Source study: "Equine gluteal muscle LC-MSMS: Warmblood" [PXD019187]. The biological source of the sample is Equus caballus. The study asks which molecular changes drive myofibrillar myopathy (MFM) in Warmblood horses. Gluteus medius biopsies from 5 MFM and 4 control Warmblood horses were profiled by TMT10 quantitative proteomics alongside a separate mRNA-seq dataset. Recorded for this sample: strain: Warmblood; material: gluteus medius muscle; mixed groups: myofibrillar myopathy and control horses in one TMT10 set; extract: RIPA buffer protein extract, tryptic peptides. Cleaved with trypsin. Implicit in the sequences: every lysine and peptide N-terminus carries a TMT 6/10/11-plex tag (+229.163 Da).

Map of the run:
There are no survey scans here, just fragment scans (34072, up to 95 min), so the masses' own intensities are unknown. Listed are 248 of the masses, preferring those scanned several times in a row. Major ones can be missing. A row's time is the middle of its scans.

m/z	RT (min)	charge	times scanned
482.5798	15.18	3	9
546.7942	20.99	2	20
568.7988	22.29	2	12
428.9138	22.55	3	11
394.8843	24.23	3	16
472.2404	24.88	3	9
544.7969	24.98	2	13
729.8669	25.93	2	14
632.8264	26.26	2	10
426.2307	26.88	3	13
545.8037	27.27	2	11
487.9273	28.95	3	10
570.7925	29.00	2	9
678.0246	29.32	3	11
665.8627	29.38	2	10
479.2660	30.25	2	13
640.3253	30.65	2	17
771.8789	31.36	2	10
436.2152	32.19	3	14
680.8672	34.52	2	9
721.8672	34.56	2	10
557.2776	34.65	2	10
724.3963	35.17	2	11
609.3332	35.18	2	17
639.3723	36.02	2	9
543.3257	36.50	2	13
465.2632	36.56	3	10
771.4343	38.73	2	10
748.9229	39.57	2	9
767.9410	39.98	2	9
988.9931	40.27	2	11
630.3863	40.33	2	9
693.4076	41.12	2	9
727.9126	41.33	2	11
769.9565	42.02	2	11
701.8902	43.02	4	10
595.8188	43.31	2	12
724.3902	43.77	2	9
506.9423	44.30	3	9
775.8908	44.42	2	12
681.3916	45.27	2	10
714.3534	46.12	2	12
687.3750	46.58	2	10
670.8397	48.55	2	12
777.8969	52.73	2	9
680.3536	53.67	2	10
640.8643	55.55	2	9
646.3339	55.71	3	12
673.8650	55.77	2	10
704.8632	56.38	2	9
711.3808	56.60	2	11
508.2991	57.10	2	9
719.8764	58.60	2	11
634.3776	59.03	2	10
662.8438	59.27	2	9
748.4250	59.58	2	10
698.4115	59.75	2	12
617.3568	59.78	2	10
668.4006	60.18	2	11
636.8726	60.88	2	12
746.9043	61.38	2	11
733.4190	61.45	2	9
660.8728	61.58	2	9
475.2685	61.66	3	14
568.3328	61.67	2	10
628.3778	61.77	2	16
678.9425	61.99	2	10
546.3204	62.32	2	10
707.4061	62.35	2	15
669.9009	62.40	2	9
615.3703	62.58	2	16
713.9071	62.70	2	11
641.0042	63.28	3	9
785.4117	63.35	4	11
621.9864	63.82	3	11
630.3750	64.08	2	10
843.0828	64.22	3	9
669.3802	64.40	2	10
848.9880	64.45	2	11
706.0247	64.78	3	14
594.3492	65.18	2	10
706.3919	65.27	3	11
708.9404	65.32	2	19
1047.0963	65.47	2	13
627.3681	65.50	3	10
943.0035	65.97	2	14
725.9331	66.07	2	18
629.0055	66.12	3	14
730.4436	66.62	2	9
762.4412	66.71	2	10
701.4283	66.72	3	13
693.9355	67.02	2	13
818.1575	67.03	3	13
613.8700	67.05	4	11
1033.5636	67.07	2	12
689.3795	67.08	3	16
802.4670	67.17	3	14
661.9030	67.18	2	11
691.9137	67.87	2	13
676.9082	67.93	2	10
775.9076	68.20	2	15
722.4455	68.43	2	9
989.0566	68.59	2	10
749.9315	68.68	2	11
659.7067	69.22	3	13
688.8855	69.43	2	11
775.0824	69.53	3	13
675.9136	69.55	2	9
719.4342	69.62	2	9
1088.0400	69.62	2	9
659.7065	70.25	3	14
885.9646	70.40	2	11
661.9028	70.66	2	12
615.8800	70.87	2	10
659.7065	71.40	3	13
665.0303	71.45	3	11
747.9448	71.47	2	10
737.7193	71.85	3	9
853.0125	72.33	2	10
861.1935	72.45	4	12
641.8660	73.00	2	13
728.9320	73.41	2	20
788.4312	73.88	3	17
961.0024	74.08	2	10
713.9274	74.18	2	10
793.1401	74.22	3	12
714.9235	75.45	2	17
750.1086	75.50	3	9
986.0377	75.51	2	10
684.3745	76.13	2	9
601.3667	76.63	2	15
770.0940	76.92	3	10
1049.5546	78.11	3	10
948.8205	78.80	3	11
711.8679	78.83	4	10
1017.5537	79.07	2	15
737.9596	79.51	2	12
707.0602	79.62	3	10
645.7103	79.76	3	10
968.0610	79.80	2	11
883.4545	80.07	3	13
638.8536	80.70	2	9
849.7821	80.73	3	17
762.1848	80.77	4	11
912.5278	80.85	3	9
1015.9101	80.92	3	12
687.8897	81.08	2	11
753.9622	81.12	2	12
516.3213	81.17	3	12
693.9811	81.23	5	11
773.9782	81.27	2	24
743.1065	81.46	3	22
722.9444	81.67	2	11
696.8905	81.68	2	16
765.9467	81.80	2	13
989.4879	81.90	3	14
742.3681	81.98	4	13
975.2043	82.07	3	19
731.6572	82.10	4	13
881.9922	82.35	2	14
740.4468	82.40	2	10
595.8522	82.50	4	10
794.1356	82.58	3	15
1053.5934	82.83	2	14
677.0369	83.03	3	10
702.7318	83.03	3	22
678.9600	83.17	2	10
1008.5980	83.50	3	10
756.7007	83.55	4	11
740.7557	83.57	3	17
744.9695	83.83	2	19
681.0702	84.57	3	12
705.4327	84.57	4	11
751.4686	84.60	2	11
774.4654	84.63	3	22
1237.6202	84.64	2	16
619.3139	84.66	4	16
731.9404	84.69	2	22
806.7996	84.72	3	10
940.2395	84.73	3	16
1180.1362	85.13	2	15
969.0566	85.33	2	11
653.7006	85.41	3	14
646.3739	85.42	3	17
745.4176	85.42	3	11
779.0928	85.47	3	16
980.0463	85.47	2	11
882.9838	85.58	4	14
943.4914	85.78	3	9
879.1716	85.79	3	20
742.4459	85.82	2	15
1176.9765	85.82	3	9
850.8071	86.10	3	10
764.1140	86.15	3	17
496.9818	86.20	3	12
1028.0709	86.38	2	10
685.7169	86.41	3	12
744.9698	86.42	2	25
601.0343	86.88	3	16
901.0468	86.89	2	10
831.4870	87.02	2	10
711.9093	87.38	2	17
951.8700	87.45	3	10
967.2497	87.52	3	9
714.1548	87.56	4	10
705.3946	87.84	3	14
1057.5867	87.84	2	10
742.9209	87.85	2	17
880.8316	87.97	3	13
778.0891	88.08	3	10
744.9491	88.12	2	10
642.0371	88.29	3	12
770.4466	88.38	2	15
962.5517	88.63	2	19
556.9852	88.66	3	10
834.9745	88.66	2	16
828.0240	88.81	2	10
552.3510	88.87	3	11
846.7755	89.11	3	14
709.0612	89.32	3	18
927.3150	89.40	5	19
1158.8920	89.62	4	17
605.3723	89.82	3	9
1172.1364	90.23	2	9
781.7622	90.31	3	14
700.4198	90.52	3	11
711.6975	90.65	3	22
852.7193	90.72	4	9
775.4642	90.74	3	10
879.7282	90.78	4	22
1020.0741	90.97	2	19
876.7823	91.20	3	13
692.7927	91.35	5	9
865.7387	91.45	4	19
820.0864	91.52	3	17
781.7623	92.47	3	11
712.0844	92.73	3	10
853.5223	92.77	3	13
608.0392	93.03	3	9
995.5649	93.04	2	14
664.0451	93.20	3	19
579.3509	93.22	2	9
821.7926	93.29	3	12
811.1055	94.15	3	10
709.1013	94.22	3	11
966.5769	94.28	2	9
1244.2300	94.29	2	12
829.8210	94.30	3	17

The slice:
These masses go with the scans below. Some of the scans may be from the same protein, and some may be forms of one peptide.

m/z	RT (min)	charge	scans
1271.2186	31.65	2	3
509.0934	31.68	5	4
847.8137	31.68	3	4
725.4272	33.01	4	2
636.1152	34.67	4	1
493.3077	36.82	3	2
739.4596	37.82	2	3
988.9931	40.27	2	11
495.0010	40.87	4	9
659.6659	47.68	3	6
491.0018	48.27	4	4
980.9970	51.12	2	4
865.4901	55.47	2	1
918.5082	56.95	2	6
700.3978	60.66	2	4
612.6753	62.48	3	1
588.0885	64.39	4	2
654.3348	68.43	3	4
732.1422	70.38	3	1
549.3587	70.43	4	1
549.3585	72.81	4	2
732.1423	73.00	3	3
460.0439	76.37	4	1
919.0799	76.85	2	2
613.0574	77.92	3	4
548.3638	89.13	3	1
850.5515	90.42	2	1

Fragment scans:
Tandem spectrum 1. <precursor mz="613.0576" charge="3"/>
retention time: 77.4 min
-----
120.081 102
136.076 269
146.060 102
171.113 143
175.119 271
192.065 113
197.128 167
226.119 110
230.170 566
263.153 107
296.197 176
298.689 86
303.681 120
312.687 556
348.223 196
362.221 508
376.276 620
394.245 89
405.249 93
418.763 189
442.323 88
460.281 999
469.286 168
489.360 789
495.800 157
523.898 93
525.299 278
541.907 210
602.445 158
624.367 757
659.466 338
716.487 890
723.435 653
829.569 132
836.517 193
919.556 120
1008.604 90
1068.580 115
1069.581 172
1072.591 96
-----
Peak labels:
y1 +K 376.276
y2 +L 489.360
y3 +I 602.445
y4 +G 659.466
y5 +G 716.487
y6 +L 829.569
b3 +HGT 525.299
b3^2 263.153
b4 +V 624.367
b4^2 312.687
b5 +V 723.435
b5^2 362.221
b6 +L 836.517
b6^2 418.763
b7^2 +T 469.286
b8 +A 1008.604
b4-18^2 303.681
b7-18 919.556
b7-18^2 460.281
b8-18^2 495.800
int. LG 171.113
tag ion 230.170
Putative IDs: {"HGTVVLTALGGILK": "almost certain"}
From: Myoglobin (MB, P68082)

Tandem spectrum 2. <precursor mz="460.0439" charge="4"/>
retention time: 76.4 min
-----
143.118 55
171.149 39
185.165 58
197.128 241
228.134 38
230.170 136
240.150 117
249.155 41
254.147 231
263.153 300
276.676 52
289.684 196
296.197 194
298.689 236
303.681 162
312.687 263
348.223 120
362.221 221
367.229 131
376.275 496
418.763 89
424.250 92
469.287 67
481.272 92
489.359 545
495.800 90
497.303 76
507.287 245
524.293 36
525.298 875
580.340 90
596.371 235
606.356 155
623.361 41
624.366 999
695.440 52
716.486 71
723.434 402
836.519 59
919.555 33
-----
Same neutral mass as scan 1, at another charge. Recurring here: scan 1's b5, b5^2, b6, b6^2, b7^2, y1, y2 and y5.
Peak labels:
y1 +K 376.275
y2 +L 489.359
y5 +GGI 716.486
b1 +H 367.229
b2 +G 424.250
b3 +T 525.298
b3^2 263.153
b4 +V 624.366
b4^2 312.687
b5 +V 723.434
b5^2 362.221
b6 +L 836.519
b6^2 418.763
b7^2 +T 469.287
b3-18 507.287
b3-18^2 254.147
b4-18 606.356
b4-18^2 303.681
b7-18 919.555
b8-18^2 495.800
a3 497.303
a4 596.371
a5 695.440
int. LGG 228.134
tag ion 230.170
Putative IDs: {"HGTVVLTALGGILK": "almost certain"}
From: Myoglobin (MB, P68082)

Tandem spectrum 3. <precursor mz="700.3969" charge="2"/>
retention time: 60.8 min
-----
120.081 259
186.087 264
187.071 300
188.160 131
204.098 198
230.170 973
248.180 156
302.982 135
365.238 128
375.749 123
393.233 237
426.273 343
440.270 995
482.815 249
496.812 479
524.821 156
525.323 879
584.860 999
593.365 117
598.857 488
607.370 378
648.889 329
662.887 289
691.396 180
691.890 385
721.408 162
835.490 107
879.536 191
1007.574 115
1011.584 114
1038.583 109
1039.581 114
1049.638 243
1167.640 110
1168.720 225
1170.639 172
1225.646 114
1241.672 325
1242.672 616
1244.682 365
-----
Peak labels:
y2 +QG 204.098
y7 1007.574
b1 +Y 393.233
b3 +KE 879.536
b4^2 +L 496.812
b5 +G 1049.638
b5^2 525.323
b6^2 +F 598.857
b7^2 +Q 662.887
y2-18 186.087
y2-17 187.071
a1 365.238
p-18^2 691.396
p-17^2 691.890
F immonium 120.081
tag ion 230.170
Putative IDs: {"YKELGFQG": "almost certain"}
From: Myoglobin (MB, P68082)

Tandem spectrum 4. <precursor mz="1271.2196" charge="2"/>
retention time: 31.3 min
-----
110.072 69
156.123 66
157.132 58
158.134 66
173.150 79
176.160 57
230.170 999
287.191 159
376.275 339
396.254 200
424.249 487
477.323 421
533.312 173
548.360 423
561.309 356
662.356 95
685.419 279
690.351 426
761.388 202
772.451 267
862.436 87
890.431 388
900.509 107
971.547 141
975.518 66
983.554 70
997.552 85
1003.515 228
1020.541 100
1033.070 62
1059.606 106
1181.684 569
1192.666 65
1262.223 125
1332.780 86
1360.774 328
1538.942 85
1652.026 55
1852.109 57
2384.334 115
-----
Peak labels:
y1 +K 376.275
y2 +T 477.323
y3 +A 548.360
y4 +H 685.419
y5 +S 772.451
y6 +Q 900.509
y7 +A 971.547
y9 +PL 1181.684
y10 +K 1538.942
y11 +L 1652.026
y13 +AE 1852.109
y15^2 +HE 1059.606
b1 +G 287.191
b2 +H 424.249
b3 +H 561.309
b4 +E 690.351
b5 +A 761.388
b6 +E 890.431
b7 +L 1003.515
b8 +K 1360.774
b14^2 997.552
b15^2 +A 1033.070
a2 396.254
a3 533.312
a4 662.356
a6 862.436
a7 975.518
a8 1332.780
p-18^2 1262.223
H immonium 110.072
tag ion 230.170
Putative IDs: {"GHHEAELKPLAQSHATK": "almost certain"}
From: Myoglobin (MB, P68082)

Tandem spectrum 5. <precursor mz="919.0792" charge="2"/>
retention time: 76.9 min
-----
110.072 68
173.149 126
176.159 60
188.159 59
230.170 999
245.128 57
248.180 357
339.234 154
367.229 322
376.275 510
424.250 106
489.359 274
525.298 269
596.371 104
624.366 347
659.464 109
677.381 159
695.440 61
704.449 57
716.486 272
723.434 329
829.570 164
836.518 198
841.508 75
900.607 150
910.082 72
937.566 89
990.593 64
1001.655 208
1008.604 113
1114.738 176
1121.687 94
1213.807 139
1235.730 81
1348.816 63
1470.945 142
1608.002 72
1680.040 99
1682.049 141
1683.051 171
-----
The same neutral mass as scan 2, in a different charge state. Shared peaks include that scan's b2, b3, b4, b5, b6, y1, y2 and y5.
Peak labels:
y1 +K 376.275
y2 +L 489.359
y4 +GI 659.464
y5 +G 716.486
y6 +L 829.570
y7 +A 900.607
y8 +T 1001.655
y9 +L 1114.738
y10 +V 1213.807
y13 +GTV 1470.945
b1 +H 367.229
b2 +G 424.250
b3 +T 525.298
b4 +V 624.366
b5 +V 723.434
b6 +L 836.518
b7 +T 937.566
b8 +A 1008.604
b9 +L 1121.687
b11 +GG 1235.730
b12 +I 1348.816
b8-18 990.593
a1 339.234
a4 596.371
a5 695.440
p-18^2 910.082
H immonium 110.072
tag ion 230.170
Putative IDs: {"HGTVVLTALGGILK": "almost certain"}
From: Myoglobin (MB, P68082)

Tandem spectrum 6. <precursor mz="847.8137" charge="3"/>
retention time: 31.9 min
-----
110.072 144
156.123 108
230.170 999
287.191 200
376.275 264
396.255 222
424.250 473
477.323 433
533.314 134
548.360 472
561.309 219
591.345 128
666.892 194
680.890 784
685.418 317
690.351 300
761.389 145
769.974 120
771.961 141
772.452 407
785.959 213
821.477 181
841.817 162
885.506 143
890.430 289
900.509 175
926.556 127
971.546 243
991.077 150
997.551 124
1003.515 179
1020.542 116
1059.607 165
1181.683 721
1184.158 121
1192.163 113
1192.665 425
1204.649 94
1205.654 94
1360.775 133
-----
Same neutral mass as scan 4, in a different charge state. Recurring here: that scan's y2, y3, y4, y5, y6, y7, y9 and y15^2.
Peak labels:
y1 +K 376.275
y2 +T 477.323
y3 +A 548.360
y4 +H 685.418
y5 +S 772.452
y6 +Q 900.509
y7 +A 971.546
y9 +PL 1181.683
y9^2 591.345
y10^2 +K 769.974
y13^2 +AEL 926.556
y14^2 +E 991.077
y15^2 +H 1059.607
b1 +G 287.191
b2 +H 424.250
b3 +H 561.309
b4 +E 690.351
b5 +A 761.389
b6 +E 890.430
b7 +L 1003.515
b8 +K 1360.775
b8^2 680.890
b10^2 +PL 785.959
b11^2 +A 821.477
b12^2 +Q 885.506
b14^2 +SH 997.551
a2 396.255
a3 533.314
p-18^3 841.817
H immonium 110.072
tag ion 230.170
Putative IDs: {"GHHEAELKPLAQSHATK": "almost certain"}
From: Myoglobin (MB, P68082)

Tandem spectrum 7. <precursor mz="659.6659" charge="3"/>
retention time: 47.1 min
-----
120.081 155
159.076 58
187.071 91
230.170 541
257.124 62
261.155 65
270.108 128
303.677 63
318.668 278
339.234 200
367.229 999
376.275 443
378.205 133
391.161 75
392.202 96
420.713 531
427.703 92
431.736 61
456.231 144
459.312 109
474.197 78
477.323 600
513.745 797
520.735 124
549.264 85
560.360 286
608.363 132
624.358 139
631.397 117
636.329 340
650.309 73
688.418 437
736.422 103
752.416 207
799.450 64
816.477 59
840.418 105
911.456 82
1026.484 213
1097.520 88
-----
Peak labels:
y1 +K 376.275
y2 +T 477.323
y3 +M[+15.9949] 624.358
y5 +GA 752.416
b1 +H 367.229
b3^2 +PG 261.155
b4 +D 636.329
b4^2 318.668
b5^2 +F 392.202
b6 +G 840.418
b6^2 420.713
b7 +A 911.456
b7^2 456.231
b8 +D 1026.484
b8^2 513.745
b9 +A 1097.520
b9^2 549.264
y2-18 459.312
y3-64 560.360
y3-18^2 303.677
y4-64 631.397
y5-64 688.418
y6-64 816.477
y6-18^2 431.736
a1 339.234
int. AD-28 159.076
int. AD 187.071
int. AQG 257.124
int. PGD 270.108
int. DFGA 391.161
int. PGDFG 474.197
F immonium 120.081
tag ion 230.170
Putative IDs: {"HPGDFGADAQGAM[+15.9949]TK": "almost certain"}
From: Myoglobin (MB, P68082)

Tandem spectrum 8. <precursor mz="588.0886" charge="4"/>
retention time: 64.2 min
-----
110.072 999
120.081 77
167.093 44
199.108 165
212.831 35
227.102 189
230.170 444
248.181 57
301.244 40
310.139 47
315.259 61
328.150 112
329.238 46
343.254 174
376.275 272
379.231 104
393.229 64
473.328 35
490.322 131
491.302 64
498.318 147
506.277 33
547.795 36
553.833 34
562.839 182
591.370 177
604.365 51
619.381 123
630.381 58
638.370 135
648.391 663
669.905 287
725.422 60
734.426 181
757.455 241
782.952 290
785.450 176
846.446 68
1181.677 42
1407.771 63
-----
Peak labels:
y1 +K 376.275
y2 +D 491.302
y3 +F 638.370
y4^2 +K 498.318
y5^2 +E 562.839
y6^2 +L 619.381
y7^2 +T 669.905
y8^2 +E 734.426
y9^2 +P 782.952
b1 +L 343.254
b2 +F 490.322
b3 +T 591.370
b4 +G 648.391
b5 +H 785.450
b5^2 393.229
b7^2 +PE 506.277
y5-18^2 553.833
y8-18^2 725.422
b4-18 630.381
b8-18^2 547.795
a1 315.259
a5 757.455
int. PE-28 199.108
int. PE 227.102
int. PET-18 310.139
int. PET 328.150
H immonium 110.072
F immonium 120.081
tag ion 230.170
Putative IDs: {"LFTGHPETLEKFDK": "almost certain"}
From: Myoglobin (MB, P68082)

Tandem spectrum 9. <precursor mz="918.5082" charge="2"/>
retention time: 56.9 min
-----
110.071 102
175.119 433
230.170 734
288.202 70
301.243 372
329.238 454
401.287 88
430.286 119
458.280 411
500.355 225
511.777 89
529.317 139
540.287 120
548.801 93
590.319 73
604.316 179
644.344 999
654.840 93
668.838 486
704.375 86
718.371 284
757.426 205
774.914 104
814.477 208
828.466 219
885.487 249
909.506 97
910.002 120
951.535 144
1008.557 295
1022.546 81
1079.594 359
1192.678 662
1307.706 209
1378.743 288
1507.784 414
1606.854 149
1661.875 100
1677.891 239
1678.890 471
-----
Peak labels:
y1 +R 175.119
y2 +I 288.202
y3 +L 401.287
y4 +V 500.355
y7 +GQE 814.477
y8 +H 951.535
y9 +G 1008.557
y10 +A 1079.594
y11 +I 1192.678
y12 +D 1307.706
y13 +A 1378.743
y14 +E 1507.784
b1 +V 329.238
b2 +E 458.280
b3 +A 529.317
b4 +D 644.344
b5 +I 757.426
b6 +A 828.466
b7 +G 885.487
b8 +H 1022.546
b8^2 511.777
b9^2 +G 540.287
b10^2 +Q 604.316
b11^2 +E 668.838
b12^2 +V 718.371
b13^2 +L 774.914
a1 301.243
a2 430.286
p-18^2 909.506
p-17^2 910.002
H immonium 110.071
tag ion 230.170
Putative IDs: {"VEADIAGHGQEVLIR": "almost certain"}
From: Myoglobin (MB, P68082)

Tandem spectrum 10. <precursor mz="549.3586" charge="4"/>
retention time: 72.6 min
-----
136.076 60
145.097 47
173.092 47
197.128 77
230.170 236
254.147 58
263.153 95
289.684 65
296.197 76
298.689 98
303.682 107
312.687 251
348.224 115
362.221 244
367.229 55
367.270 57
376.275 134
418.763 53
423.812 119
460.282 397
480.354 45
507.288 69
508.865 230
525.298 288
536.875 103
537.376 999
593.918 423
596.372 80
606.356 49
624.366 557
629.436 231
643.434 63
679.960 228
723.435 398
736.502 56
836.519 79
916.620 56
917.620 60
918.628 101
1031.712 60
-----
Relative to scan 1, the neutral mass is about 357.25 Da heavier. Shared peaks include scan 1's b3^2, b4, b4^2, b5, b5^2, b6, b6^2 and y1.
Peak labels:
y1 +K 376.275
y2^2 +K 367.270
y3^2 +L 423.812
y4^2 +I 480.354
y5^2 +G 508.865
y6^2 +G 537.376
y7^2 +L 593.918
y8^2 +A 629.436
y9^2 +T 679.960
y10^2 +L 736.502
b1 +H 367.229
b3 +GT 525.298
b3^2 263.153
b4 +V 624.366
b4^2 312.687
b5 +V 723.435
b5^2 362.221
b6 +L 836.519
b6^2 418.763
b3-18 507.288
b3-18^2 254.147
b4-18 606.356
b4-18^2 303.682
b7-18^2 460.282
a4 596.372
int. TA-28 145.097
int. TA 173.092
tag ion 230.170
Putative IDs: {"HGTVVLTALGGILKK": "almost certain"}
From: Myoglobin (MB, P68082)

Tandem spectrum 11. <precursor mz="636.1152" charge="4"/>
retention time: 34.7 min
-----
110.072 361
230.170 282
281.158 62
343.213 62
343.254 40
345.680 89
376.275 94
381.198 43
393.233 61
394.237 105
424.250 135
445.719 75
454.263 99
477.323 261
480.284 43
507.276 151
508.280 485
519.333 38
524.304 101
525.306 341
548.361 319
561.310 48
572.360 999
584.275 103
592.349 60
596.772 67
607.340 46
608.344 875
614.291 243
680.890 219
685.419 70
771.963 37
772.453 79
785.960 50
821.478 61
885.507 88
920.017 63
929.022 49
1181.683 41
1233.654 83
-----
The same neutral mass as scan 4, in a different charge state, but 3 min later. Recurring here: scan 4's b2, b3, y1, y2, y3, y4, y5 and y9.
Peak labels:
y1 +K 376.275
y2 +T 477.323
y3 +A 548.361
y4 +H 685.419
y4^2 343.213
y5 +S 772.453
y9 1181.683
b2 +GH 424.250
b3 +H 561.310
b3^2 281.158
b4^2 +E 345.680
b5^2 +A 381.198
b6^2 +E 445.719
b8^2 +LK 680.890
b8^3 454.263
b10^2 +PL 785.960
b10^3 524.304
b11^2 +A 821.478
b12^2 +Q 885.507
b13^2 +S 929.022
b13-18^2 920.017
H immonium 110.072
tag ion 230.170
Putative IDs: {"GHHEAELKPLAQSHATK": "almost certain"}
From: Myoglobin (MB, P68082)

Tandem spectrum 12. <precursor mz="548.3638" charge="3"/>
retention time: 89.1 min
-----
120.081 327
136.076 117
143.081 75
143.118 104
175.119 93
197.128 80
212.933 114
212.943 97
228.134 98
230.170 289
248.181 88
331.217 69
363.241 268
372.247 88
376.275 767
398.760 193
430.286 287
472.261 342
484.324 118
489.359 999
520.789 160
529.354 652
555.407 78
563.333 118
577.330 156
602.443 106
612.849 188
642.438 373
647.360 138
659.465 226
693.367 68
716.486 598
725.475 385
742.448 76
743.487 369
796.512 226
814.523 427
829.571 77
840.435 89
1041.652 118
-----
Against scan 5, this peptide measures about 194.07 Da lighter. The peaks in common include that scan's y1, y2, y4, y5 and y6. Moved by the same mass: scan 5's b3 to 331.217 (b1 here), b4 to 430.286 (b2 here), b5 to 529.354 (b3 here), b6 to 642.438 (b4 here), b7 to 743.487 (b5 here).
Peak labels:
y1 +K 376.275
y2 +L 489.359
y3 +I 602.443
y4 +G 659.465
y5 +G 716.486
y6 +L 829.571
b1 +T 331.217
b2 +V 430.286
b3 +V 529.354
b4 +L 642.438
b5 +T 743.487
b6 +A 814.523
b9 +LGG 1041.652
b5-18 725.475
b6-18 796.512
int. LGG 228.134
tag ion 230.170
Putative IDs: {"TVVLTALGGILK": "almost certain"}
From: Myoglobin (MB, P68082)

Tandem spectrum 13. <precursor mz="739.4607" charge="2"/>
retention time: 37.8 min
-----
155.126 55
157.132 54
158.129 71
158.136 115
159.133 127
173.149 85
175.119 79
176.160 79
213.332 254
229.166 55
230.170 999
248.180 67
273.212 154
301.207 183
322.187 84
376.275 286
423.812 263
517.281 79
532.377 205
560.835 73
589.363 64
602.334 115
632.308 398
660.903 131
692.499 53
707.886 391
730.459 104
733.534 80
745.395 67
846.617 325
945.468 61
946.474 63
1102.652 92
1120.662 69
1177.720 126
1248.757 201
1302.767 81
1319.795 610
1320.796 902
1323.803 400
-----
Peak labels:
y1 +K 376.275
y2 +K 733.534
y3 +L 846.617
y6 +SED 1177.720
y6^2 589.363
b1 +A 301.207
b3 +SE 517.281
b4 +D 632.308
b5 +L 745.395
b6 +K 1102.652
a1 273.212
p-18^2 730.459
tag ion 230.170
Putative IDs: {"ASEDLKK": "almost certain"}
From: Myoglobin (MB, P68082)

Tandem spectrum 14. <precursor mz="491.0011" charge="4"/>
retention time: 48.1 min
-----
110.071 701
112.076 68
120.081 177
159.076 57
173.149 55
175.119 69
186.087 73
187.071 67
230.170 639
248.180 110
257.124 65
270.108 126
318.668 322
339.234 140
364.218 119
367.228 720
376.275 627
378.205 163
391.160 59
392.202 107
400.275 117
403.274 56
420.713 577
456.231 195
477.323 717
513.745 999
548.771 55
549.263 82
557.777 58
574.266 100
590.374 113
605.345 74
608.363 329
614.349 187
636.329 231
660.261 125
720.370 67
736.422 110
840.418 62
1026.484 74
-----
Compared with scan 7, this peptide measures about 16.00 Da lighter. The peaks in common include that scan's b6, b6^2, b7^2, b8, b8^2, b9^2, y1 and y2. Moved by the same mass: that scan's y3 to 608.363, y5 to 736.422.
Peak labels:
y1 +K 376.275
y2 +T 477.323
y3 +M 608.363
y5 +GA 736.422
b1 +H 367.228
b4 +PGD 636.329
b4^2 318.668
b5^2 +F 392.202
b6 +G 840.418
b6^2 420.713
b7^2 +A 456.231
b8 +D 1026.484
b8^2 513.745
b9^2 +A 549.263
a1 339.234
int. AD-28 159.076
int. QG 186.087
int. AD 187.071
int. AQG 257.124
int. PGD 270.108
int. DFGA 391.160
H immonium 110.071
F immonium 120.081
tag ion 230.170
Putative IDs: {"HPGDFGADAQGAMTK": "almost certain"}
From: Myoglobin (MB, P68082)

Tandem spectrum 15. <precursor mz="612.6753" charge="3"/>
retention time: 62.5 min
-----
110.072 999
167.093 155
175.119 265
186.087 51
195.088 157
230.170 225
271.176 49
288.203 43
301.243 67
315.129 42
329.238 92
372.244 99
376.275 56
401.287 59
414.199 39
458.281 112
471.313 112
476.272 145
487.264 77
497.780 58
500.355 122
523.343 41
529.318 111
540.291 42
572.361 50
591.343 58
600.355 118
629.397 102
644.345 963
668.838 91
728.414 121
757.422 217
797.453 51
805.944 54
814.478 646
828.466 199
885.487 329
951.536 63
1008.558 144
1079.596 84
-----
The same neutral mass as scan 9, in a different charge state, but 6 min later. The peaks in common include that scan's y1, y2, y3, y4, y7, y8, y9 and y10.
Peak labels:
y1 +R 175.119
y2 +I 288.203
y3 +L 401.287
y4 +V 500.355
y5 +E 629.397
y7 +GQ 814.478
y8 +H 951.536
y8^2 476.272
y9 +G 1008.558
y10 +A 1079.596
b1 +V 329.238
b2 +E 458.281
b3 +A 529.318
b4 +D 644.345
b5 +I 757.422
b6 +A 828.466
b7 +G 885.487
b9^2 +HG 540.291
b11^2 +QE 668.838
y2-17 271.176
y7-17 797.453
a1 301.243
int. GH-28 167.093
int. GQ 186.087
int. GH 195.088
int. GQE 315.129
int. GQEV 414.199
H immonium 110.072
tag ion 230.170
Putative IDs: {"VEADIAGHGQEVLIR": "almost certain"}
From: Myoglobin (MB, P68082)

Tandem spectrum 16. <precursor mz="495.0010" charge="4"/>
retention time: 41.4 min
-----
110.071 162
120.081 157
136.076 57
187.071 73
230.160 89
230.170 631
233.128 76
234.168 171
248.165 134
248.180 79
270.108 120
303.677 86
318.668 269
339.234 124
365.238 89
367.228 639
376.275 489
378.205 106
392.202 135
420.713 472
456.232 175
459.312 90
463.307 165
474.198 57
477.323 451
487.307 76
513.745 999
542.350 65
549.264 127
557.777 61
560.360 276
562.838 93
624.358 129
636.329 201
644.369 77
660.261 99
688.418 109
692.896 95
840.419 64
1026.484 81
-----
The same neutral mass as scan 7, in a different charge state, but 6 min earlier. The peaks in common include that scan's b6^2, b7^2, b8, b8^2, b9^2, y1, y2 and y3.
Peak labels:
y1 +K 376.275
y2 +T 477.323
y3 +M[+15.9949] 624.358
b1 +H 367.228
b4 +PGD 636.329
b4^2 318.668
b5^2 +F 392.202
b6 +G 840.419
b6^2 420.713
b7^2 +A 456.232
b8 +D 1026.484
b8^2 513.745
b9^2 +A 549.264
y2-18 459.312
y2-18^2 230.160
y3-64 560.360
y3-18^2 303.677
y5-64 688.418
a1 339.234
int. AD 187.071
int. PGD 270.108
int. PGDFG 474.198
H immonium 110.071
F immonium 120.081
tag ion 230.170
Putative IDs: {"HPGDFGADAQGAM[+15.9949]TK": "almost certain"}
From: Myoglobin (MB, P68082)

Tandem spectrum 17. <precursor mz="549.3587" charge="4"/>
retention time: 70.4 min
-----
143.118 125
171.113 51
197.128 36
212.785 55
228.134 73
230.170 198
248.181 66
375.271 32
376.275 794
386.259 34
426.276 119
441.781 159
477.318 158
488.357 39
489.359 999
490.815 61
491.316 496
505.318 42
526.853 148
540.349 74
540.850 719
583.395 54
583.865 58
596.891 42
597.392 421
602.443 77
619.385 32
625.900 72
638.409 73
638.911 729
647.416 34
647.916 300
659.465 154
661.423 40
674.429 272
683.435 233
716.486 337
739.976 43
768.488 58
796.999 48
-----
Against scan 1, this peptide measures about 357.25 Da heavier. Shared peaks include scan 1's y1, y2, y3, y4 and y5. Moved by the same mass, divided by the ion's charge: scan 1's b3^2 to 441.781 (b4^2 here), b4^2 to 491.316 (b5^2 here), b5^2 to 540.850 (b6^2 here), b6^2 to 597.392 (b7^2 here), b7^2 to 647.916 (b8^2 here).
Peak labels:
y1 +K 376.275
y2 +L 489.359
y3 +I 602.443
y4 +G 659.465
y5 +G 716.486
b4^2 441.781
b5^2 +V 491.316
b6^2 +V 540.850
b7^2 +L 597.392
b8^2 +T 647.916
b9^2 +A 683.435
b10^2 +L 739.976
b11^2 +G 768.488
b12^2 +G 796.999
b8-18^2 638.911
b9-18^2 674.429
int. LG-28 143.118
int. LG 171.113
int. LGG 228.134
tag ion 230.170
Putative IDs: {"KHGTVVLTALGGILK": "almost certain"}
From: Myoglobin (MB, P68082)

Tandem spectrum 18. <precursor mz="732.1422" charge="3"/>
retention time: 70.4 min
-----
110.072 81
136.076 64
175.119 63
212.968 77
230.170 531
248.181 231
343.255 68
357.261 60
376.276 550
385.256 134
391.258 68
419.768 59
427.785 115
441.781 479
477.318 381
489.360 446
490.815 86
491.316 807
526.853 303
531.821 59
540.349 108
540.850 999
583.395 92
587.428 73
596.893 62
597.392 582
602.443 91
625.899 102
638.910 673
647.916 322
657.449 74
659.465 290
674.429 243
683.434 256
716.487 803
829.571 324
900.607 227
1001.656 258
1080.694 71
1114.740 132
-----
The same neutral mass as scan 17, at another charge and at about the same time. Shared peaks include that scan's b7^2, b8^2, b9^2, y1, y2, y3, y4 and y5.
Peak labels:
y1 +K 376.276
y2 +L 489.360
y3 +I 602.443
y4 +G 659.465
y5 +G 716.487
y6 +L 829.571
y7 +A 900.607
y8 +T 1001.656
y9 +L 1114.740
b1 +K 587.428
b3^2 +HG 391.258
b4^2 +T 441.781
b5^2 +V 491.316
b6 +V 1080.694
b6^2 540.850
b7^2 +L 597.392
b8^2 +T 647.916
b9^2 +A 683.434
b8-18^2 638.910
b9-18^2 674.429
H immonium 110.072
tag ion 230.170
Putative IDs: {"KHGTVVLTALGGILK": "almost certain"}
From: Myoglobin (MB, P68082)

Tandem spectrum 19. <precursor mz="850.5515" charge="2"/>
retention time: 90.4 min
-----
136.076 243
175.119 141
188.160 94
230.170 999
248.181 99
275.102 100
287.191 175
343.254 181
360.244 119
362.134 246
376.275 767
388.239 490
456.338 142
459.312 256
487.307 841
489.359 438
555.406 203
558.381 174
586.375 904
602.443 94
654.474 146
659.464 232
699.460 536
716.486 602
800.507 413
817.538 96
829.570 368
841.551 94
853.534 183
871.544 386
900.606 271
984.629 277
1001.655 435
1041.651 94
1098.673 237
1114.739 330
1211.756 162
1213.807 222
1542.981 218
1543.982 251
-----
Against scan 12, the neutral mass is about 57.02 Da heavier. The peaks in common include scan 12's y1, y2, y3, y4, y5 and y6. Shifted by that mass: scan 12's b1 to 388.239 (b2 here), b2 to 487.307 (b3 here), b3 to 586.375 (b4 here), b4 to 699.460 (b5 here), b5 to 800.507 (b6 here).
Peak labels:
y1 +K 376.275
y2 +L 489.359
y3 +I 602.443
y4 +G 659.464
y5 +G 716.486
y6 +L 829.570
y7 +A 900.606
y8 +T 1001.655
y9 +L 1114.739
y10 +V 1213.807
b1 +G 287.191
b2 +T 388.239
b3 +V 487.307
b4 +V 586.375
b5 +L 699.460
b6 +T 800.507
b7 +A 871.544
b8 +L 984.629
b9 +G 1041.651
b10 +G 1098.673
b11 +I 1211.756
b7-18 853.534
a2 360.244
a3 459.312
a4 558.381
p-18^2 841.551
tag ion 230.170
Putative IDs: {"GTVVLTALGGILK": "almost certain"}
From: Myoglobin (MB, P68082)

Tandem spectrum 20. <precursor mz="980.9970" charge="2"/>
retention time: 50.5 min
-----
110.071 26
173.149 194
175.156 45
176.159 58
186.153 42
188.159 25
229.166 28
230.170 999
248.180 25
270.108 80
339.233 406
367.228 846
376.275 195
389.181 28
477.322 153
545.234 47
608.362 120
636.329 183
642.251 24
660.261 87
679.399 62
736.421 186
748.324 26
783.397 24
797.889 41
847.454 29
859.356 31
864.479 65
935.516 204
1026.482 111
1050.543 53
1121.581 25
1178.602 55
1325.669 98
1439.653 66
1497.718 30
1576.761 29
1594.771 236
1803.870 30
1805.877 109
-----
The same neutral mass as scan 14, in a different charge state, but 2 min later. Shared peaks include that scan's b1, b4, b8, y1, y2, y3 and y5.
Peak labels:
y1 +K 376.275
y2 +T 477.322
y3 +M 608.362
y4 +A 679.399
y5 +G 736.421
y6 +Q 864.479
y7 +A 935.516
y8 +D 1050.543
y9 +A 1121.581
y10 +G 1178.602
y11 +F 1325.669
y13 +GD 1497.718
y14 +P 1594.771
y14^2 797.889
b1 +H 367.228
b4 +PGD 636.329
b5 +F 783.397
b8 +GAD 1026.482
y6-17 847.454
y14-18 1576.761
a1 339.233
int. PGD 270.108
int. PGDFGA 545.234
H immonium 110.071
tag ion 230.170
Putative IDs: {"HPGDFGADAQGAMTK": "almost certain"}
From: Myoglobin (MB, P68082)

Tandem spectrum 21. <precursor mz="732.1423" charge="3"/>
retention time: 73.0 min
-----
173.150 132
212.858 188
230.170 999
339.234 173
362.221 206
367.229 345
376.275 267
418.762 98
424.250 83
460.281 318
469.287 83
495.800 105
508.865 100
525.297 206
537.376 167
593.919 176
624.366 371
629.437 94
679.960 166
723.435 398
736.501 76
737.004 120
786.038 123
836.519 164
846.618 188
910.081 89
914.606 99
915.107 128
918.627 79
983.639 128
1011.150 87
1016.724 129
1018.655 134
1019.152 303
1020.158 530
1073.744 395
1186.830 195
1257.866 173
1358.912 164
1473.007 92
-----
Same neutral mass as scan 10, at another charge and at about the same time. The peaks in common include that scan's b6^2, y1, y5^2, y6^2, y7^2, y8^2, y9^2 and y10^2.
Peak labels:
y1 +K 376.275
y3 +LK 846.618
y5 +GI 1016.724
y5^2 508.865
y6 +G 1073.744
y6^2 537.376
y7 +L 1186.830
y7^2 593.919
y8 +A 1257.866
y8^2 629.437
y9 +T 1358.912
y9^2 679.960
y10^2 +L 736.501
y11^2 +V 786.038
y14^2 +GTV 914.606
b1 +H 367.229
b2 +G 424.250
b3 +T 525.297
b4 +V 624.366
b5 +V 723.435
b5^2 362.221
b6 +L 836.519
b6^2 418.762
b7^2 +T 469.287
b14^2 910.081
b7-18^2 460.281
b8-18^2 495.800
a1 339.234
tag ion 230.170
y10^2 iso1 737.004
y14^2 iso1 915.107
Putative IDs: {"HGTVVLTALGGILKK": "almost certain"}
From: Myoglobin (MB, P68082)

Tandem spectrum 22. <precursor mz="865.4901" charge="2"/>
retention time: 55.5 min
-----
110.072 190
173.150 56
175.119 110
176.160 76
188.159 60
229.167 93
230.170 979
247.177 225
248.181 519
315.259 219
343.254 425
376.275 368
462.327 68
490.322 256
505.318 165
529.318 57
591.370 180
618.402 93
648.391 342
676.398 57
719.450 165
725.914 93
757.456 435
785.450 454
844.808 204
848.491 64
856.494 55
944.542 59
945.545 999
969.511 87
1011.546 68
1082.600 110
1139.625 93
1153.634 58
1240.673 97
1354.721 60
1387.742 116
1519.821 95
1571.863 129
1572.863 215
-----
Relative to scan 8, this peptide measures about 619.36 Da lighter. The peaks in common include that scan's b1, b2, b3, b4, b5 and y1.
Peak labels:
y1 +K 376.275
y2 +E 505.318
y3 +L 618.402
y4 +T 719.450
y5 +E 848.491
y6 +P 945.545
y7 +H 1082.600
y8 +G 1139.625
y9 +T 1240.673
y10 +F 1387.742
b1 +L 343.254
b2 +F 490.322
b3 +T 591.370
b4 +G 648.391
b5 +H 785.450
b7 +PE 1011.546
b10 +TLE 1354.721
a1 315.259
a2 462.327
a5 757.456
p-18^2 856.494
H immonium 110.072
tag ion 230.170
Putative IDs: {"LFTGHPETLEK": "almost certain"}
From: Myoglobin (MB, P68082)

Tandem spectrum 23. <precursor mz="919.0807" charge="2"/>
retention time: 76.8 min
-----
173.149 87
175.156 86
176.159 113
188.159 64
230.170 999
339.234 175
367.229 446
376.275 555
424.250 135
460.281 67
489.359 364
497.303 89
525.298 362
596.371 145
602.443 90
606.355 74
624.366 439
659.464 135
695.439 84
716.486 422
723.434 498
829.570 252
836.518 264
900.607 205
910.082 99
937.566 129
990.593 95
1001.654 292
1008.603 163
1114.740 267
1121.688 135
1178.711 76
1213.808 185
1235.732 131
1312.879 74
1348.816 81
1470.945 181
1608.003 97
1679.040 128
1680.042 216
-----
Same neutral mass as scan 2, in a different charge state and at about the same time. The peaks in common include that scan's b2, b3, b4, b5, b6, y1, y2 and y5.
Peak labels:
y1 +K 376.275
y2 +L 489.359
y3 +I 602.443
y4 +G 659.464
y5 +G 716.486
y6 +L 829.570
y7 +A 900.607
y8 +T 1001.654
y9 +L 1114.740
y10 +V 1213.808
y11 +V 1312.879
y13 +GT 1470.945
b1 +H 367.229
b2 +G 424.250
b3 +T 525.298
b4 +V 624.366
b5 +V 723.434
b6 +L 836.518
b7 +T 937.566
b8 +A 1008.603
b9 +L 1121.688
b10 +G 1178.711
b11 +G 1235.732
b12 +I 1348.816
b4-18 606.355
b7-18^2 460.281
b8-18 990.593
a1 339.234
a3 497.303
a4 596.371
a5 695.439
p-18^2 910.082
tag ion 230.170
Putative IDs: {"HGTVVLTALGGILK": "almost certain"}
From: Myoglobin (MB, P68082)

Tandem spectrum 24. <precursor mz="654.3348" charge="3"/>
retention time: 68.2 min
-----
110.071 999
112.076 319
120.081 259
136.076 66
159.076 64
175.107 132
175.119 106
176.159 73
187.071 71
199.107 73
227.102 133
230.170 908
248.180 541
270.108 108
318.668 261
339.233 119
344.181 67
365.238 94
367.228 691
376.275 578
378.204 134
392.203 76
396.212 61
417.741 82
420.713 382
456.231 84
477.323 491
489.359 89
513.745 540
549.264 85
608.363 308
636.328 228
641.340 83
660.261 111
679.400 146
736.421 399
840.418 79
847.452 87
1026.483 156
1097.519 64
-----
The same neutral mass as scan 20, at another charge, but 18 min later. Shared peaks include scan 20's b1, b4, b8, y1, y2, y3, y4 and y5.
Peak labels:
y1 +K 376.275
y2 +T 477.323
y3 +M 608.363
y4 +A 679.400
y5 +G 736.421
b1 +H 367.228
b4 +PGD 636.328
b4^2 318.668
b5^2 +F 392.203
b6 +G 840.418
b6^2 420.713
b7^2 +A 456.231
b8 +D 1026.483
b8^2 513.745
b9 +A 1097.519
b9^2 549.264
y6-17 847.452
a1 339.233
int. AD-28 159.076
int. AD 187.071
int. PGD 270.108
H immonium 110.071
F immonium 120.081
tag ion 230.170
Putative IDs: {"HPGDFGADAQGAMTK": "almost certain"}
From: Myoglobin (MB, P68082)

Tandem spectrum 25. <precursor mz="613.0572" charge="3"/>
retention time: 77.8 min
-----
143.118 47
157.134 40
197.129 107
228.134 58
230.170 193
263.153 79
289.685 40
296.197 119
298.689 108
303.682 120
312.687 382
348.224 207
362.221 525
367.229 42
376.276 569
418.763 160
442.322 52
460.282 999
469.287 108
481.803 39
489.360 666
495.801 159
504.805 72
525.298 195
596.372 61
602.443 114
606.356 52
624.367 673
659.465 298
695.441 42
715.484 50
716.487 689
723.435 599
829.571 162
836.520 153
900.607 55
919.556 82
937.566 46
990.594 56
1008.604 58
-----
Same precursor as scan 1 and at about the same time. Shared peaks include that scan's b7^2, b8, y1, y2, y3, y4, y5 and y6.
Peak labels:
y1 +K 376.276
y2 +L 489.360
y3 +I 602.443
y4 +G 659.465
y5 +G 716.487
y6 +L 829.571
y7 +A 900.607
b1 +H 367.229
b3 +GT 525.298
b3^2 263.153
b4 +V 624.367
b4^2 312.687
b5 +V 723.435
b5^2 362.221
b6 +L 836.520
b6^2 418.763
b7 +T 937.566
b7^2 469.287
b8 +A 1008.604
b8^2 504.805
b4-18 606.356
b4-18^2 303.682
b7-18 919.556
b7-18^2 460.282
b8-18 990.594
b8-18^2 495.801
a4 596.372
a5 695.441
int. LGG 228.134
tag ion 230.170
Putative IDs: {"HGTVVLTALGGILK": "almost certain"}
From: Myoglobin (MB, P68082)

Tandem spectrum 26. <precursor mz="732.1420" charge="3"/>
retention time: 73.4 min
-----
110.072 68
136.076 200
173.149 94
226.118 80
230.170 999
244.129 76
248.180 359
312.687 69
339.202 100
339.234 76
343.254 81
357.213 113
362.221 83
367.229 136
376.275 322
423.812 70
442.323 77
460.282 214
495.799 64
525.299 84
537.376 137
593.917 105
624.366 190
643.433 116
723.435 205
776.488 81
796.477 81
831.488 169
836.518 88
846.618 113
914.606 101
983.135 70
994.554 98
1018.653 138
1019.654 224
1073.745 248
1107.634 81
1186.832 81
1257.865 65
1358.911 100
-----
Same precursor as scan 21 and at about the same time. Shared peaks include that scan's y3, y6, y6^2, y7, y7^2, y8, y9 and y14^2.
Peak labels:
y1 +K 376.275
y3 +LK 846.618
y3^2 423.812
y6 +GGI 1073.745
y6^2 537.376
y7 +L 1186.832
y7^2 593.917
y8 +A 1257.865
y9 +T 1358.911
y14^2 914.606
b1 +H 367.229
b3 +GT 525.299
b4 +V 624.366
b4^2 312.687
b5 +V 723.435
b5^2 362.221
b6 +L 836.518
b7-18^2 460.282
b8-18^2 495.799
a1 339.234
int. GTVV 357.213
H immonium 110.072
tag ion 230.170
Putative IDs: {"HGTVVLTALGGILKK": "almost certain"}
From: Myoglobin (MB, P68082)

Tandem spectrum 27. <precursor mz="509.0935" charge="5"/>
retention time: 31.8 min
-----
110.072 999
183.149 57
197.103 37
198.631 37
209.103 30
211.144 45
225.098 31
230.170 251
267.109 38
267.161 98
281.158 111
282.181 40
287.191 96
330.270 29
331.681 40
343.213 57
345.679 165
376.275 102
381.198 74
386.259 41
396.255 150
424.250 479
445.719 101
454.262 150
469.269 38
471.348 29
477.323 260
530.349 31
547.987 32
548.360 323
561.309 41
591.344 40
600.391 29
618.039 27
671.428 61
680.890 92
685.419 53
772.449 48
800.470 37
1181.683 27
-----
The same neutral mass as scan 11, at another charge, but 3 min earlier. Recurring here: that scan's b8^3, y1, y2, y3, y4, y4^2, y5 and y9.
Peak labels:
y1 +K 376.275
y2 +T 477.323
y3 +A 548.360
y4 +H 685.419
y4^2 343.213
y5 +S 772.449
y9 1181.683
y9^2 591.344
y13^3 618.039
b1 +G 287.191
b2 +H 424.250
b3 +H 561.309
b3^2 281.158
b4^2 +E 345.679
b5^2 +A 381.198
b6^2 +E 445.719
b8^2 +LK 680.890
b8^3 454.262
b11^3 +PLA 547.987
y3-18 530.349
a2 396.255
int. PL-28 183.149
int. SH-28 197.103
int. HA 209.103
int. PL 211.144
int. SH 225.098
int. HE 267.109
int. PLA 282.181
int. LK 471.348
int. ELK 600.391
int. AELK 671.428
H immonium 110.072
tag ion 230.170
Putative IDs: {"GHHEAELKPLAQSHATK": "almost certain"}
From: Myoglobin (MB, P68082)

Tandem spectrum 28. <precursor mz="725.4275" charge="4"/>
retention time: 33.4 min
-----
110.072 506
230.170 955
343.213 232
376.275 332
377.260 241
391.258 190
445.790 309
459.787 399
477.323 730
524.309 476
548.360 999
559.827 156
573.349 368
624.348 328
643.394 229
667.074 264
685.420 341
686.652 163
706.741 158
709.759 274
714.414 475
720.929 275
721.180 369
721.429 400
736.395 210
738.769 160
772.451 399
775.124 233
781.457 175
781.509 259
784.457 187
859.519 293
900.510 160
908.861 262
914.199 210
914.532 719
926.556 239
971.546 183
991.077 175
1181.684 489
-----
Relative to scan 11, this peptide measures about 357.25 Da heavier. The peaks in common include scan 11's y1, y2, y3, y4, y4^2, y5 and y9. Moved by the same mass, divided by the ion's charge: that scan's b2 to 781.509 (b3 here), b3^2 to 459.787 (b4^2 here), b4^2 to 524.309 (b5^2 here), b5^2 to 559.827 (b6^2 here), b6^2 to 624.348 (b7^2 here).
Peak labels:
y1 +K 376.275
y2 +T 477.323
y3 +A 548.360
y4 +H 685.420
y4^2 343.213
y5 +S 772.451
y6 +Q 900.510
y7 +A 971.546
y9 +PL 1181.684
y13^2 926.556
y14^2 +E 991.077
y15^3 +H 706.741
b3 +KGH 781.509
b3^2 391.258
b4^2 +H 459.787
b5^2 +E 524.309
b6^2 +A 559.827
b7^2 +E 624.348
b9^2 +LK 859.519
b9^3 573.349
b11^3 +PL 643.394
b12^3 +A 667.074
b13^3 +Q 709.759
b14^3 +S 738.769
b15^3 +H 784.457
p-18^4 720.929
p-17^4 721.180
H immonium 110.072
tag ion 230.170
p-17^4 iso1 721.429
Putative IDs: {"KGHHEAELKPLAQSHATK": "almost certain"}
From: Myoglobin (MB, P68082)

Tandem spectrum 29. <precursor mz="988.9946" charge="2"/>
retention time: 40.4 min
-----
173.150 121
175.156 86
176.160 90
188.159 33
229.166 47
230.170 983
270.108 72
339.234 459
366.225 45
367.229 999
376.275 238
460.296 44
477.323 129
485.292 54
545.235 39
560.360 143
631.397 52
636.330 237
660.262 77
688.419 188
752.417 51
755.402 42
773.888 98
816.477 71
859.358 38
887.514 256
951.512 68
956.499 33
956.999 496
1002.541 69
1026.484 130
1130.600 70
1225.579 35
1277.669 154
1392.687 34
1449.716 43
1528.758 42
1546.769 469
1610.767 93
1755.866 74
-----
The same neutral mass as scan 16, at another charge. Shared peaks include scan 16's b1, b4, b8, y1 and y2.
Peak labels:
y1 +K 376.275
y2 +T 477.323
y5 +GAM[+15.9949] 752.417
y7 +AQ 951.512
y14 1610.767
b1 +H 367.229
b4 +PGD 636.330
b8 1026.484
b10 +AQ 1225.579
y2-17 460.296
y3-64 560.360
y4-64 631.397
y5-64 688.419
y6-64 816.477
y7-64 887.514
y8-64 1002.541
y10-64 1130.600
y11-64 1277.669
y12-64 1392.687
y13-64 1449.716
y14-64 1546.769
a1 339.234
p-64^2 956.999
int. PGD 270.108
int. PGDFGA 545.235
tag ion 230.170
Putative IDs: {"HPGDFGADAQGAM[+15.9949]TK": "highly likely"}
From: Myoglobin (MB, P68082)

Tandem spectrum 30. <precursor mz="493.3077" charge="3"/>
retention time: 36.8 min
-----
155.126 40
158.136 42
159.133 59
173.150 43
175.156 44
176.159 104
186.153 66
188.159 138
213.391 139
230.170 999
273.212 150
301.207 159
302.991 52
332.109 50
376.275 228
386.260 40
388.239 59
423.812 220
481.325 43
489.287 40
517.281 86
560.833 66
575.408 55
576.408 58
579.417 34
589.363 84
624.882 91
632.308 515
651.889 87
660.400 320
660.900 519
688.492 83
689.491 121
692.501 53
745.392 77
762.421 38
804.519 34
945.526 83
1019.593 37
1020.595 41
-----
The same neutral mass as scan 13, at another charge. The peaks in common include scan 13's b1, b3, b4, b5, y1 and y6^2.
Peak labels:
y1 +K 376.275
y3^2 +LK 423.812
y4^2 +D 481.325
y6^2 +SE 589.363
b1 +A 301.207
b2 +S 388.239
b3 +E 517.281
b4 +D 632.308
b5 +L 745.392
a1 273.212
a3 489.287
int. SED 332.109
tag ion 230.170
Putative IDs: {"ASEDLKK": "almost certain"}
From: Myoglobin (MB, P68082)

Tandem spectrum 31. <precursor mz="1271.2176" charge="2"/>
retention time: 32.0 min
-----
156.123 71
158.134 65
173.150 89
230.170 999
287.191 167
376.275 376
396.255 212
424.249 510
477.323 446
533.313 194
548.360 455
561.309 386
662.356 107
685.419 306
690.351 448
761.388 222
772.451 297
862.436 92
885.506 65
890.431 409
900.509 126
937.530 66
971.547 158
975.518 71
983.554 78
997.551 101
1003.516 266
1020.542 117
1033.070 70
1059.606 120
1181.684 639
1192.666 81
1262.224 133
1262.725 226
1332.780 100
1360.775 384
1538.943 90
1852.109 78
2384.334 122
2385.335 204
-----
Same neutral mass as scan 6, at another charge and at about the same time. Shared peaks include scan 6's y2, y3, y4, y5, y6, y7, y9 and y15^2.
Peak labels:
y1 +K 376.275
y2 +T 477.323
y3 +A 548.360
y4 +H 685.419
y5 +S 772.451
y6 +Q 900.509
y7 +A 971.547
y9 +PL 1181.684
y10 +K 1538.943
y13 +AEL 1852.109
y15^2 +HE 1059.606
b1 +G 287.191
b2 +H 424.249
b3 +H 561.309
b4 +E 690.351
b5 +A 761.388
b6 +E 890.431
b7 +L 1003.516
b8 +K 1360.775
b12^2 885.506
b14^2 +SH 997.551
b15^2 +A 1033.070
a2 396.255
a3 533.313
a4 662.356
a6 862.436
a7 975.518
a8 1332.780
p-18^2 1262.224
p-17^2 1262.725
tag ion 230.170
Putative IDs: {"GHHEAELKPLAQSHATK": "almost certain"}
From: Myoglobin (MB, P68082)

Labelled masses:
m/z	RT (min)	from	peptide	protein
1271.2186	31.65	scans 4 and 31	GHHEAELKPLAQSHATK	MB
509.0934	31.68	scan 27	GHHEAELKPLAQSHATK	MB
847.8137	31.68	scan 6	GHHEAELKPLAQSHATK	MB
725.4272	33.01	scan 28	KGHHEAELKPLAQSHATK	MB
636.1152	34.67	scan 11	GHHEAELKPLAQSHATK	MB
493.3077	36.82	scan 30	ASEDLKK	MB
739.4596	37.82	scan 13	ASEDLKK	MB
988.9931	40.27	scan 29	HPGDFGADAQGAM[+15.9949]TK	MB
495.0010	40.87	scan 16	HPGDFGADAQGAM[+15.9949]TK	MB
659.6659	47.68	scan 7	HPGDFGADAQGAM[+15.9949]TK	MB
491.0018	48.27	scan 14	HPGDFGADAQGAMTK	MB
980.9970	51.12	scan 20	HPGDFGADAQGAMTK	MB
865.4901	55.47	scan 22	LFTGHPETLEK	MB
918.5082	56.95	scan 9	VEADIAGHGQEVLIR	MB
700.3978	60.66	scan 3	YKELGFQG	MB
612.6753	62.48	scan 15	VEADIAGHGQEVLIR	MB
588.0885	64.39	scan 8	LFTGHPETLEKFDK	MB
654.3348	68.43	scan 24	HPGDFGADAQGAMTK	MB
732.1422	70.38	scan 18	KHGTVVLTALGGILK	MB
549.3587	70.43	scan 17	KHGTVVLTALGGILK	MB
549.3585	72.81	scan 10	HGTVVLTALGGILKK	MB
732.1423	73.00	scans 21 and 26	HGTVVLTALGGILKK	MB
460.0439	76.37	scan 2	HGTVVLTALGGILK	MB
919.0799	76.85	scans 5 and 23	HGTVVLTALGGILK	MB
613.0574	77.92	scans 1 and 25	HGTVVLTALGGILK	MB
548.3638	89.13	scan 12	TVVLTALGGILK	MB
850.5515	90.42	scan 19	GTVVLTALGGILK	MB

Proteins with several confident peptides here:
- Scans 1, 2, 3, 4, 5, 6, 7, 8, 9, 10, 11, 12, 13, 14, 15, 16, 17, 18, 19, 20, 21, 22, 23, 24, 25, 26, 27, 28, 29, 30 and 31: 13 peptides of Myoglobin (MB, P68082). These scans cover residues 18-46, 58-97, 120-134 and 147-154 of its 154 residues.